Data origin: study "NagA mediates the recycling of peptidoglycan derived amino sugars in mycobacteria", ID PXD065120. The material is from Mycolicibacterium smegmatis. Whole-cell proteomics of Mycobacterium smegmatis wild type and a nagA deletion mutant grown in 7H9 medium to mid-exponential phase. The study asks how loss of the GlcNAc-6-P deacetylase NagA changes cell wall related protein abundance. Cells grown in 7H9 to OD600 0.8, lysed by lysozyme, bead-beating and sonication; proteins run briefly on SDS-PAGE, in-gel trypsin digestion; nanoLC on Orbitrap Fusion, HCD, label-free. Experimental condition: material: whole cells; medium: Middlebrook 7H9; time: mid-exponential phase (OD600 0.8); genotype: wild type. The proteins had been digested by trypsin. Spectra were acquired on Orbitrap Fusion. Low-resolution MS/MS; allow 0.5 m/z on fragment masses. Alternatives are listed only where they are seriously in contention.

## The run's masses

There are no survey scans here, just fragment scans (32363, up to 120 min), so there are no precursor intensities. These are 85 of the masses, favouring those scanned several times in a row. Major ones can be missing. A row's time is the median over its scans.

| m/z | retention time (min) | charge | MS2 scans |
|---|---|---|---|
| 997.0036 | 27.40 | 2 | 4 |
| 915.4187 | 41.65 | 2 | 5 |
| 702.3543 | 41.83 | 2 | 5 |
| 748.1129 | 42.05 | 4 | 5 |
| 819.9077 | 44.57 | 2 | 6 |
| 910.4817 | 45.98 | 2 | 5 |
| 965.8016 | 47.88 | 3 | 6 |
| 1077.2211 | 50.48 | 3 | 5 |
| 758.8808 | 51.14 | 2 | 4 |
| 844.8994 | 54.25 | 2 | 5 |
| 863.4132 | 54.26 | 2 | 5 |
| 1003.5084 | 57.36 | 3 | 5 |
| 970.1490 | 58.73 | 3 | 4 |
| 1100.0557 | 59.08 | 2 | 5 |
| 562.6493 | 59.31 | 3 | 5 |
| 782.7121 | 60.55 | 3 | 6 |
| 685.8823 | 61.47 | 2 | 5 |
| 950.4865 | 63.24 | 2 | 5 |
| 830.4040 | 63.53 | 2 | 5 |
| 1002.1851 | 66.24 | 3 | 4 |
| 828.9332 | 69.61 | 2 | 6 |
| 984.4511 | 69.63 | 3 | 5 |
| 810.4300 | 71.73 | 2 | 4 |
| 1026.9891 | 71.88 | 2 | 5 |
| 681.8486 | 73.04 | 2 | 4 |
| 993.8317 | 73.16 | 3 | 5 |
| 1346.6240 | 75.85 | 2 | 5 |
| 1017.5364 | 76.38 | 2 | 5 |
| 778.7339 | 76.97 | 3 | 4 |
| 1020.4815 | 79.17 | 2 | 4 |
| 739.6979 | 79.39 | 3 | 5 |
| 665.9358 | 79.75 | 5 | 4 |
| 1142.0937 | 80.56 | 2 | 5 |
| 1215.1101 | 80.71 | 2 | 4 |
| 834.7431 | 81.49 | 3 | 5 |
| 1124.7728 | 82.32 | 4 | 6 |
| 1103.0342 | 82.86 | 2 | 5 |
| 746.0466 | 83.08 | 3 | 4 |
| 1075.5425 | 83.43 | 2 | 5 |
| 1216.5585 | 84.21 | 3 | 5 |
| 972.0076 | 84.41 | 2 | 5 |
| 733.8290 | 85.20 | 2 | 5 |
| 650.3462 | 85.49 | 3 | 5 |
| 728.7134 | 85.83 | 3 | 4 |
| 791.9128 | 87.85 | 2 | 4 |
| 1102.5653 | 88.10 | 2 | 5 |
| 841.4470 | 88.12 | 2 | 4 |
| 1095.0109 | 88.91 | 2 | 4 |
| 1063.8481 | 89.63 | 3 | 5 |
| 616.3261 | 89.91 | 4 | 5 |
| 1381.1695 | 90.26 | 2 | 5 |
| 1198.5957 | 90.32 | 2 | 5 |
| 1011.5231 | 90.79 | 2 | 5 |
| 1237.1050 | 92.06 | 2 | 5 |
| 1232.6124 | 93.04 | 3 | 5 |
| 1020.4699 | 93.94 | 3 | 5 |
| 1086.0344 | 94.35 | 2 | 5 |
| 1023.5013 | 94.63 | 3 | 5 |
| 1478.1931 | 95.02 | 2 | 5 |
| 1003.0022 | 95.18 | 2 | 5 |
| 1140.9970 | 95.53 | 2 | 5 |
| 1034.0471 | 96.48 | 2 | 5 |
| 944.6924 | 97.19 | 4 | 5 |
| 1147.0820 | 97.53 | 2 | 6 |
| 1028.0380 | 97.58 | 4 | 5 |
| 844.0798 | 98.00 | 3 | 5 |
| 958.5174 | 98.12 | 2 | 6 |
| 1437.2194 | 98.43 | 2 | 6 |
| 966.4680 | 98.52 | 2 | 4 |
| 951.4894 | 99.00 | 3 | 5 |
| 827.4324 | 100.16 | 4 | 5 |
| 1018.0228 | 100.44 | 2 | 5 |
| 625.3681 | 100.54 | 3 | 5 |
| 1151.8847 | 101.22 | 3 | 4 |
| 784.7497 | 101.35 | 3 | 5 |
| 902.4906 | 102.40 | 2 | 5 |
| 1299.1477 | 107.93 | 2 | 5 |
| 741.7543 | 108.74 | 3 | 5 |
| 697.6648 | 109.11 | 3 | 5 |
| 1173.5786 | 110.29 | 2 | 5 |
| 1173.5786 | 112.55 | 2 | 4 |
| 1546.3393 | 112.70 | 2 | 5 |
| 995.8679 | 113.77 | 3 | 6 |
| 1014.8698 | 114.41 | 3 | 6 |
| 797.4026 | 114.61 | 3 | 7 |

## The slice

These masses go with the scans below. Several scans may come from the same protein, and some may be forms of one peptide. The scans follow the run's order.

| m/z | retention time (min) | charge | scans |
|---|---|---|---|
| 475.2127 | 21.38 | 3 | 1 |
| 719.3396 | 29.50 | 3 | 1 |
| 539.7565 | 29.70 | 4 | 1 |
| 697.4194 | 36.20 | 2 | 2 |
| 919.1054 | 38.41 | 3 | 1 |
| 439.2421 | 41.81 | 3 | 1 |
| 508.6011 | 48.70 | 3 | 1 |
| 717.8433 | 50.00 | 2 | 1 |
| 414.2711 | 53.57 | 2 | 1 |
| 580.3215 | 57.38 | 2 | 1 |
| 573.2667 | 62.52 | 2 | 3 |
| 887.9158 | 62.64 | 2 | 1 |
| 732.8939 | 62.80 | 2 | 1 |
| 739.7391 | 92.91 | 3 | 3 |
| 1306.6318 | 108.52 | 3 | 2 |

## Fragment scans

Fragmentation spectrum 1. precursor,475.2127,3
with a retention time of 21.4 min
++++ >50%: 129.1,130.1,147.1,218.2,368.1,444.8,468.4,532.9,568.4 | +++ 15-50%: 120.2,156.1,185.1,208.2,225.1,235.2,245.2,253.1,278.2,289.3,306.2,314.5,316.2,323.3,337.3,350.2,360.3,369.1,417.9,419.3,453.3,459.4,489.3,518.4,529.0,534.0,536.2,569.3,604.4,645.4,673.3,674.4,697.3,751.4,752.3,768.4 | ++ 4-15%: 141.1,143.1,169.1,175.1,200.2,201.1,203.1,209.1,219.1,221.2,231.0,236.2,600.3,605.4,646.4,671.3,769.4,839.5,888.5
Possible identities:
- DDHPAHFDEAAAK (0.99)
Protein: UPF0336 protein MSMEG_0948 (MSMEG_0948, A0QR13)
Identified fragments:
147.1	y1
218.2	y2
289.3	y3
360.3	y4
489.3	y5
245.2	y5++
604.4	y6
751.4	y7
888.5	y8
444.8	y8++
529.0	y10++
231.0	b2
368.1	b3
536.2	b5
673.3	b6
337.3	b6++
468.4	b8++
532.9	b9++
568.4	b10++
129.1	y1-H2O
200.2	y2-H2O
350.2	b3-H2O
459.4	b8-H2O++
203.1	a2
120.2	Imm-F
369.1	b3 M+1
605.4	y6 M+1
752.3	y7 M+1

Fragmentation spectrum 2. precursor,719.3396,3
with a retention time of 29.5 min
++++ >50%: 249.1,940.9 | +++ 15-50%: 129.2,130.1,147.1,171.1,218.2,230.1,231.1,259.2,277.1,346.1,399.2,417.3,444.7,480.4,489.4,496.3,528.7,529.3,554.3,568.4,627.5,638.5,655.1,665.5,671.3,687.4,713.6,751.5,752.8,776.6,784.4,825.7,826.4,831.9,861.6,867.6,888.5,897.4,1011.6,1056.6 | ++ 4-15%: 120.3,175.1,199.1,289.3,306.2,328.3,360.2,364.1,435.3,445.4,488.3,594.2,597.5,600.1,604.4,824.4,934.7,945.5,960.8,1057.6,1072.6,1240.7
Compared with scan 1, this peptide measures about 732.38 Da heavier. Shared peaks include that scan's y2, y3, y4, y5, y6, y7, y8 and y10++. Moved by the same mass, divided by the ion's charge: scan 1's b10++ to 934.7 (b17++ here).
Possible identities:
- EFSAAVKDDHPAHFDEAAAK (0.99)
Protein: UPF0336 protein MSMEG_0948 (MSMEG_0948, A0QR13)
Identified fragments:
147.1	y1
218.2	y2
289.3	y3
360.2	y4
489.4	y5
604.4	y6
751.5	y7
888.5	y8
480.4	y9++
1056.6	y10
528.7	y10++
597.5	y11++
655.1	y12++
776.6	y14++
861.6	y16++
940.9	y18++
627.5	y18+++
277.1	b2
364.1	b3
435.3	b4
934.7	b17++
129.2	y1-H2O
259.2	b2-H2O
346.1	b3-H2O
488.3	b5-H2O
945.5	b9-H2O
249.1	a2
713.6	parent-H2O+++
120.3	Imm-F
1057.6	y10 M+1

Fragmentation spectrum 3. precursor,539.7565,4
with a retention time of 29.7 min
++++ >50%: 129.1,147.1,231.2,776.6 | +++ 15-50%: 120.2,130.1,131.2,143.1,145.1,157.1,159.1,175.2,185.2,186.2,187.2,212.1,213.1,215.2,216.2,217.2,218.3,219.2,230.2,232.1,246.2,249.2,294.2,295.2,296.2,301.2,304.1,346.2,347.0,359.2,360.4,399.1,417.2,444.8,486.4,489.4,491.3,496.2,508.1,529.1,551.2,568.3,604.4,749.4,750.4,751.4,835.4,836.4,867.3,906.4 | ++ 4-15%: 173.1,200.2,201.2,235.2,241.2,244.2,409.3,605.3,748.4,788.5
Same neutral mass as scan 2, at another charge and at about the same time. The peaks in common include scan 2's y1, y2, y4, y5, y6, y10++ and y14++.
Possible identities:
- EFSAAVKDDHPAHFDEAAAK (0.99)
Protein: UPF0336 protein MSMEG_0948 (MSMEG_0948, A0QR13)
Identified fragments:
147.1	y1
218.3	y2
360.4	y4
489.4	y5
604.4	y6
444.8	y8++
529.1	y10++
776.6	y14++
129.1	y1-H2O
200.2	y2-H2O
346.2	b3-H2O
417.2	b4-H2O
249.2	a2
120.2	Imm-F

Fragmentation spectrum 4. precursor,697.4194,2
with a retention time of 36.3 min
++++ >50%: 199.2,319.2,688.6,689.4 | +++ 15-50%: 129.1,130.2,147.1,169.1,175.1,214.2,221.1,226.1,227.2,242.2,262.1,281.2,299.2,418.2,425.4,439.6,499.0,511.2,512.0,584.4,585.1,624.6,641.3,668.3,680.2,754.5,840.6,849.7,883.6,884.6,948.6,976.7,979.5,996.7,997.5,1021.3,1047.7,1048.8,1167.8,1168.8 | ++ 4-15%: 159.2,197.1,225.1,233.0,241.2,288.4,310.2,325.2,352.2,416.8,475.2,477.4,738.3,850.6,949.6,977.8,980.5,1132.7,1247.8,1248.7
Possible identities:
- LIFHRPIVVGDK (0.99)
Protein: UPF0336 protein MSMEG_0948 (MSMEG_0948, A0QR13)
Identified fragments:
147.1	y1
262.1	y2
319.2	y3
418.2	y4
883.6	y8
1167.8	y10
584.4	y10++
227.2	b2
511.2	b4
976.7	b8
1132.7	b10
1247.8	b11
624.6	b11++
129.1	y1-H2O
199.2	a2
948.6	a8
1047.7	a9
688.6	parent-H2O++
689.4	parent-NH3++
977.8	b8 M+1
1168.8	y10 M+1
1248.7	b11 M+1

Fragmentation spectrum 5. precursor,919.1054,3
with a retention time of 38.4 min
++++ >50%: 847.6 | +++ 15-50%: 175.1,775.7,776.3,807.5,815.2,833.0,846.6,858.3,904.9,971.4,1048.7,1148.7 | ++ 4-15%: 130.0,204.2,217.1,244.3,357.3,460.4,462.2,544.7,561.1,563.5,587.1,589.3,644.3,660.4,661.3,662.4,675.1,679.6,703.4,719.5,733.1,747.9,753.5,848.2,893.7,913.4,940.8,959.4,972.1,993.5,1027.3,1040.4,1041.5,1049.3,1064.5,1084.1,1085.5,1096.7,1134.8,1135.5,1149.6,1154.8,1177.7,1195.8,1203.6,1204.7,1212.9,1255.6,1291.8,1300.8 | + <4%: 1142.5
Possible identities:
- TDVDRVEPETPPEREETDAELTAR (0.99)
Protein: ECF RNA polymerase sigma factor SigH (sigH, A0QTP2)
Identified fragments:
175.1	y1
460.4	y4
589.3	y5
660.4	y6
807.5	y14++
971.4	y17++
1085.5	y19++
775.7	y20+++
847.6	y22+++
217.1	b2
1041.5	b9
1142.5	b10
940.8	b16++
1048.7	b18++
1084.1	b19++
1148.7	b20++
1255.6	b22++
858.3	y15++ or y8-H2O

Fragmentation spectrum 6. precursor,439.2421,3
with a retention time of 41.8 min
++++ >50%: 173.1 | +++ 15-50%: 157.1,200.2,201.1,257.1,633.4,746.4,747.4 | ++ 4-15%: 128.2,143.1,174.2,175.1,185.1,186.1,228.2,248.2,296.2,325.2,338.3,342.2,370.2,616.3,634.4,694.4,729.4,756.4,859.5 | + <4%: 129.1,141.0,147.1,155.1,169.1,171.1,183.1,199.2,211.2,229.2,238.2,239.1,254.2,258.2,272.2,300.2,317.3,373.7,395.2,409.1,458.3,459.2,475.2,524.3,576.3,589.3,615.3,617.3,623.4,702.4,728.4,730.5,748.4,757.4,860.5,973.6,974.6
Possible identities:
- SIAANIIGTHYR (0.99)
Protein: UPF0336 protein MSMEG_0948 (MSMEG_0948, A0QR13)
Identified fragments:
175.1	y1
338.3	y2
475.2	y3
238.2	y3++
576.3	y4
633.4	y5
317.3	y5++
746.4	y6
373.7	y6++
859.5	y7
973.6	y8
272.2	b3
342.2	b7++
157.1	y1-H2O
458.3	y3-NH3
616.3	y5-NH3
728.4	y6-H2O
729.4	y6-NH3
183.1	b2-H2O
254.2	b3-H2O
173.1	a2
617.3	y5-NH3 M+1
634.4	y5 M+1
730.5	y6-NH3 M+1
747.4	y6 M+1
860.5	y7 M+1
974.6	y8 M+1

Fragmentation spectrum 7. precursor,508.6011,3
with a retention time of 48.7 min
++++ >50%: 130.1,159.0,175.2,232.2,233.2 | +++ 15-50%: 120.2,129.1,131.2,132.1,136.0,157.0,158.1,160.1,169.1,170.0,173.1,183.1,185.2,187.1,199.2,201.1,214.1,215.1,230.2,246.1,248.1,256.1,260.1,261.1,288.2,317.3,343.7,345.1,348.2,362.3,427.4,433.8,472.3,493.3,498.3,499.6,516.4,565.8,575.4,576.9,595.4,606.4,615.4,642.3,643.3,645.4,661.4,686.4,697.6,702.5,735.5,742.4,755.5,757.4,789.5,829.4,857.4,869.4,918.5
Possible identities:
- ASFSVLGDILGSAMR (0.55)
- another sequence or form (0.45)
Protein: Alpha-2-macroglobulin (A2M, Q7SIH1, Bos taurus), a common contaminant, if the peptide is right
Identified fragments:
175.2	y1
261.1	y5++
159.0	b2
157.0	y1-H2O
493.3	b10-H2O++
288.2	y2-H2O or b3-H2O
120.2	Imm-F

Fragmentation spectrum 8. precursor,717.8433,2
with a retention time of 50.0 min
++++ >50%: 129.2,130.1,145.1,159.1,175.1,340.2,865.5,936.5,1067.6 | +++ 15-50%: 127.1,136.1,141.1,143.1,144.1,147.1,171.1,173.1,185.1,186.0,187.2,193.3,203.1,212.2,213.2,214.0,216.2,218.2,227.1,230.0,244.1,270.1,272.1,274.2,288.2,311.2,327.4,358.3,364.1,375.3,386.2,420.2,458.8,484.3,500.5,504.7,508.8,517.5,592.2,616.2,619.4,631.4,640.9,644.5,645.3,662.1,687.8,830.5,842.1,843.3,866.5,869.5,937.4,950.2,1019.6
Possible identities:
- GPNVMAGYLNNER (0.99)
Protein: 4-coumarate CoA ligase (MSMEI_2300, I7FB52)
Identified fragments:
175.1	y1
645.3	y5
865.5	y7
936.5	y8
1067.6	y9
640.9	y11++
127.1	a2
136.1	Imm-Y
866.5	y7 M+1
937.4	y8 M+1

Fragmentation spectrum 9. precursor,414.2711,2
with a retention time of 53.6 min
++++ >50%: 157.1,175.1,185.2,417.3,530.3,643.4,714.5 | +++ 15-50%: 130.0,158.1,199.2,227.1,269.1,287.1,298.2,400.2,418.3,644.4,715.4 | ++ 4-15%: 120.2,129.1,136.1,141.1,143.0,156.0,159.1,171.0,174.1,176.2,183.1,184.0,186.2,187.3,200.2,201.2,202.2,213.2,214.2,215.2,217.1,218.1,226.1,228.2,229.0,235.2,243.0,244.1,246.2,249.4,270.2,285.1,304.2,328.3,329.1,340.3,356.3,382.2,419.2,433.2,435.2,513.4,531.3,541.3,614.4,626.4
Possible identities:
- IALILER (0.99)
Protein: NAD dependent epimerase/dehydratase family protein (MSMEG_2941, A0QWH2)
Identified fragments:
175.1	y1
304.2	y2
417.3	y3
530.3	y4
643.4	y5
714.5	y6
185.2	b2
298.2	b3
400.2	y3-NH3
513.4	y4-NH3
626.4	y5-NH3
157.1	a2
418.3	y3 M+1
531.3	y4 M+1
644.4	y5 M+1
715.4	y6 M+1

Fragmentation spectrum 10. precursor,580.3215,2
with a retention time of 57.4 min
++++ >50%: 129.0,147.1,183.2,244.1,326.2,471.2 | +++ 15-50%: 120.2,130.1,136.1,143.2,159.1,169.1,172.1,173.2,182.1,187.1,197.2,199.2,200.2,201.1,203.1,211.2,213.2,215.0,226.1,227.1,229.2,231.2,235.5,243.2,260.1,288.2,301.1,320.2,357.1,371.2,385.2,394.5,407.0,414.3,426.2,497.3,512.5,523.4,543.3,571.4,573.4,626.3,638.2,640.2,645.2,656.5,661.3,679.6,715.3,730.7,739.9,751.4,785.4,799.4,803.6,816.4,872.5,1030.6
Possible identities:
- QVEFIEAVPK (0.99)
Protein: 4-coumarate CoA ligase (MSMEI_2300, I7FB52)
Identified fragments:
147.1	y1
244.1	y2
414.3	y4
543.3	y5
656.5	y6
803.6	y7
357.1	b3
129.0	y1-H2O
226.1	y2-H2O
227.1	y2-NH3
785.4	y7-H2O
211.2	b2-NH3
799.4	b7-H2O
571.4	parent-H2O++
120.2	Imm-F

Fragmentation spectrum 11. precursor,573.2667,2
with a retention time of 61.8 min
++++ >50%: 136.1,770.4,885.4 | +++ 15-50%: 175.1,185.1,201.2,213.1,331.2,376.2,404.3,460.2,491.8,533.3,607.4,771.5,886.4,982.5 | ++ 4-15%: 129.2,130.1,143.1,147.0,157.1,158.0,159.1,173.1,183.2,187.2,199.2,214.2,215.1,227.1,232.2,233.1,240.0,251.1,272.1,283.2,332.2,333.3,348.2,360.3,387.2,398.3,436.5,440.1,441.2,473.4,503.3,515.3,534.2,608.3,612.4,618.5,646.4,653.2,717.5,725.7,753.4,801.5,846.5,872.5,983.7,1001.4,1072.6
Possible identities:
- YPDYFEVGR (0.98)
Protein: UPF0336 protein MSMEG_0948 (MSMEG_0948, A0QR13)
Identified fragments:
175.1	y1
232.2	y2
331.2	y3
460.2	y4
607.4	y5
770.4	y6
885.4	y7
982.5	y8
491.8	y8++
376.2	b3
157.1	y1-H2O
158.0	y1-NH3
215.1	y2-NH3
753.4	y6-NH3
233.1	a2
348.2	a3
608.3	y5 M+1
771.5	y6 M+1
886.4	y7 M+1

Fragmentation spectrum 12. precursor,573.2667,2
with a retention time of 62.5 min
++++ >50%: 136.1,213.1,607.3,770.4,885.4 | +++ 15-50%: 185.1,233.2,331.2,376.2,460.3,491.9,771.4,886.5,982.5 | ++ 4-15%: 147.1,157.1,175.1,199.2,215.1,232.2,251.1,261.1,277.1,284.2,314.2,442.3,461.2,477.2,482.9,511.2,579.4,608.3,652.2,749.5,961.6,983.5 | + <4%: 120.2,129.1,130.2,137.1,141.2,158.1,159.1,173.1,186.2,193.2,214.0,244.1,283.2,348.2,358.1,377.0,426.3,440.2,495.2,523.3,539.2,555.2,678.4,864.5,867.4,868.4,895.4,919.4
Same precursor as scan 11. Shared peaks include scan 11's y2, y3, y4, y5, y6, y7, y8 and y8++.
Possible identities:
- YPDYFEVGR (0.98)
Protein: UPF0336 protein MSMEG_0948 (MSMEG_0948, A0QR13)
Identified fragments:
175.1	y1
232.2	y2
331.2	y3
460.3	y4
607.3	y5
770.4	y6
885.4	y7
982.5	y8
491.9	y8++
261.1	b2
376.2	b3
539.2	b4
157.1	y1-H2O
215.1	y2-NH3
314.2	y3-NH3
442.3	y4-H2O
867.4	y7-H2O
358.1	b3-H2O
233.2	a2
348.2	a3
511.2	a4
120.2	Imm-F
377.0	b3 M+1
461.2	y4 M+1
608.3	y5 M+1
771.4	y6 M+1
886.5	y7 M+1
983.5	y8 M+1

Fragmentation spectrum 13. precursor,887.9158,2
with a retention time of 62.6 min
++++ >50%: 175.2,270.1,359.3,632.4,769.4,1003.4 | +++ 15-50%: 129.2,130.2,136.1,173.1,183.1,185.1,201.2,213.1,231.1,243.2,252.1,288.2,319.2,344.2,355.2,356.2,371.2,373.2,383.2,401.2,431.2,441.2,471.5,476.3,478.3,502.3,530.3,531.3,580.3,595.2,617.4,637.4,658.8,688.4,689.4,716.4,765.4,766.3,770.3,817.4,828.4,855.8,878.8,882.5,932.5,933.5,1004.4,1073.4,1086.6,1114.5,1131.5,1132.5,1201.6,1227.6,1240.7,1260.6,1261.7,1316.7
Possible identities:
- ETIDDDGFLHTGDLAR (0.99)
Protein: 4-coumarate CoA ligase (MSMEI_2300, I7FB52)
Identified fragments:
175.2	y1
359.3	y3
531.3	y5
632.4	y6
769.4	y7
882.5	y8
1086.6	y10
1201.6	y11
1316.7	y12
658.8	y12++
716.4	y13++
231.1	b2
344.2	b3
765.4	b14++
213.1	b2-H2O
441.2	b4-H2O
431.2	a4
878.8	parent-H2O++
770.3	y7 M+1

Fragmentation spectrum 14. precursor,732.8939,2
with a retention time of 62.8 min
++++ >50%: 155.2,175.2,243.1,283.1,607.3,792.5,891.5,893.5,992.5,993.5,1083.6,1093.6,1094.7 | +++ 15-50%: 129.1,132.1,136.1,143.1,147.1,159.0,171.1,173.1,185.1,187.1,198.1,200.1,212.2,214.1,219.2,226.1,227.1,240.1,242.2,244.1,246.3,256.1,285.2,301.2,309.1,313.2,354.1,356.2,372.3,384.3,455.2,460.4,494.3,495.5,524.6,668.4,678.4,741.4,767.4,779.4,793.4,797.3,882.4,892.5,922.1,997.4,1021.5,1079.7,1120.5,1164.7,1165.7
Possible identities:
- AGATATTVNALFTAR (0.99)
Protein: 4-coumarate CoA ligase (MSMEI_2300, I7FB52)
Identified fragments:
175.2	y1
246.3	y2
494.3	y4
607.3	y5
678.4	y6
792.5	y7
891.5	y8
992.5	y9
1093.6	y10
1164.7	y11
129.1	b2
200.1	b3
301.2	b4
372.3	b5
283.1	b4-H2O
455.2	b6-H2O
793.4	y7 M+1
892.5	y8 M+1
993.5	y9 M+1

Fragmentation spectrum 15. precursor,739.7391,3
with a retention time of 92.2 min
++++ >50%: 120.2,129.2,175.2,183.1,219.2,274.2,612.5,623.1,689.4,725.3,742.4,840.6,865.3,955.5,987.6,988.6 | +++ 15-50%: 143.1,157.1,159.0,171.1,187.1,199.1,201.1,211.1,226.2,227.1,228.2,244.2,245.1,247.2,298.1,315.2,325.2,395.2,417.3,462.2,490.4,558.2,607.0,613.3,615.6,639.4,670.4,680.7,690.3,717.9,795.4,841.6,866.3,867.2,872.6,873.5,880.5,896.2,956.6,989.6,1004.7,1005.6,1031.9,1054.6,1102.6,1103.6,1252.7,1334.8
Possible identities:
- RVQLDLFDKFDVPINLER (0.99)
Protein: UPF0336 protein MSMEG_0948 (MSMEG_0948, A0QR13)
Identified fragments:
175.2	y1
417.3	y3
840.6	y7
955.5	y8
1102.6	y9
612.5	b5
725.3	b6
872.6	b7
987.6	b8
558.2	b9++
689.4	b11++
157.1	y1-H2O
607.0	y10-H2O++
129.2	a1
120.2	Imm-F
613.3	b5 M+1
841.6	y7 M+1
956.6	y8 M+1
988.6	b8 M+1
1103.6	y9 M+1

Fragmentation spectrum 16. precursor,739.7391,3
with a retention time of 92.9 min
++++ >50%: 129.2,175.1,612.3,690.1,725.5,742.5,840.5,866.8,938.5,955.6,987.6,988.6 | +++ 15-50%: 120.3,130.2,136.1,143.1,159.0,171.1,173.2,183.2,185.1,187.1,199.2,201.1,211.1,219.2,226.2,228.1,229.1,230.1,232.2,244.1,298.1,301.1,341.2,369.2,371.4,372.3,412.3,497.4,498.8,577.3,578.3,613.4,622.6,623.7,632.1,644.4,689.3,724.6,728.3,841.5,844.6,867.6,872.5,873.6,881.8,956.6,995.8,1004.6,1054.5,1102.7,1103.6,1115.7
The same precursor as scan 15. Recurring here: scan 15's b6, b7, b8, b11++, y1, y7, y8 and y9.
Possible identities:
- RVQLDLFDKFDVPINLER (0.98)
Protein: UPF0336 protein MSMEG_0948 (MSMEG_0948, A0QR13)
Identified fragments:
175.1	y1
644.4	y5
371.4	y6++
840.5	y7
955.6	y8
1102.7	y9
497.4	b4
612.3	b5
725.5	b6
872.5	b7
987.6	b8
1115.7	b9
632.1	b10++
689.3	b11++
129.2	a1
228.1	a2
120.3	Imm-F
613.4	b5 M+1
841.5	y7 M+1
873.6	b7 M+1
956.6	y8 M+1
988.6	b8 M+1
1103.6	y9 M+1

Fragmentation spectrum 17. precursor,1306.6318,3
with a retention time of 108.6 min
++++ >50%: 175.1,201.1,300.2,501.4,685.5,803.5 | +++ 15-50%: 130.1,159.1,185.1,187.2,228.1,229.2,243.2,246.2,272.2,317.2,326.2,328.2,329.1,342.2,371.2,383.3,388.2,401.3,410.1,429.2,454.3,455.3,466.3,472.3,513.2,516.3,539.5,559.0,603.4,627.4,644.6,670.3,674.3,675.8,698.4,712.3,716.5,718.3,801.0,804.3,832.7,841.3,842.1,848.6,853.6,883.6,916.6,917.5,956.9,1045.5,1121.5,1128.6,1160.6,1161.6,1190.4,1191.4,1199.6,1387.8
Possible identities:
- AEVTDDDGKPVATSIVTMLGEAEIDEADEISSQIAAAR (0.90)
Protein: UPF0336 protein MSMEG_0948 (MSMEG_0948, A0QR13)
Identified fragments:
175.1	y1
246.2	y2
317.2	y3
159.1	y3++
388.2	y4
501.4	y5
716.5	y7
803.5	y8
916.6	y9
1045.5	y10
1160.6	y11
201.1	b2
300.2	b3
401.3	b4
516.3	b5
466.3	b9++
228.1	y2-H2O
698.4	y7-H2O
383.3	b4-H2O
272.2	a3
804.3	y8 M+1

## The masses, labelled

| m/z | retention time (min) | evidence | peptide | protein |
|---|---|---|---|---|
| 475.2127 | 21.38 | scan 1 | DDHPAHFDEAAAK | UPF0336 protein MSMEG_0948 (A0QR13) |
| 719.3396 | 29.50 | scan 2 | EFSAAVKDDHPAHFDEAAAK | UPF0336 protein MSMEG_0948 (A0QR13) |
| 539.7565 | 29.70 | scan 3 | EFSAAVKDDHPAHFDEAAAK | UPF0336 protein MSMEG_0948 (A0QR13) |
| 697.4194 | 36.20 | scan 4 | LIFHRPIVVGDK | UPF0336 protein MSMEG_0948 (A0QR13) |
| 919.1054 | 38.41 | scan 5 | TDVDRVEPETPPEREETDAELTAR | sigH |
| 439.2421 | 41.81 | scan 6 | SIAANIIGTHYR | UPF0336 protein MSMEG_0948 (A0QR13) |
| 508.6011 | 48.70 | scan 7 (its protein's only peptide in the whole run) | ASFSVLGDILGSAMR (uncertain) | A2M of Bos taurus, a contaminant, if the peptide is right (rests on one peptide) |
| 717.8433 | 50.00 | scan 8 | GPNVMAGYLNNER | 4-coumarate CoA ligase (I7FB52) |
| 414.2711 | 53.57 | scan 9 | IALILER | NAD dependent epimerase/dehydratase family protein (A0QWH2) |
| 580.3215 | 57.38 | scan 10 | QVEFIEAVPK | 4-coumarate CoA ligase (I7FB52) |
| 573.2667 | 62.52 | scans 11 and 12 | YPDYFEVGR | UPF0336 protein MSMEG_0948 (A0QR13) |
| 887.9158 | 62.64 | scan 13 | ETIDDDGFLHTGDLAR | 4-coumarate CoA ligase (I7FB52) |
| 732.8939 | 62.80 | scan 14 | AGATATTVNALFTAR | 4-coumarate CoA ligase (I7FB52) |
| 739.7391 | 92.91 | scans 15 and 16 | RVQLDLFDKFDVPINLER | UPF0336 protein MSMEG_0948 (A0QR13) |
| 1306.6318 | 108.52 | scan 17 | AEVTDDDGKPVATSIVTMLGEAEIDEADEISSQIAAAR | UPF0336 protein MSMEG_0948 (A0QR13) |

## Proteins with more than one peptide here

- Scans 1, 2, 3, 4, 6, 11, 12, 15, 16 and 17: 7 peptides of UPF0336 protein MSMEG_0948 (MSMEG_0948, A0QR13). These scans cover residues 2-22, 27-46, 66-83, 91-102 and 125-162 of its 177 residues.
- Scans 8, 10, 13 and 14: 4 peptides of 4-coumarate CoA ligase (MSMEI_2300, I7FB52). These scans cover residues 91-105, 380-392, 396-411 and 501-510 of its 524 residues.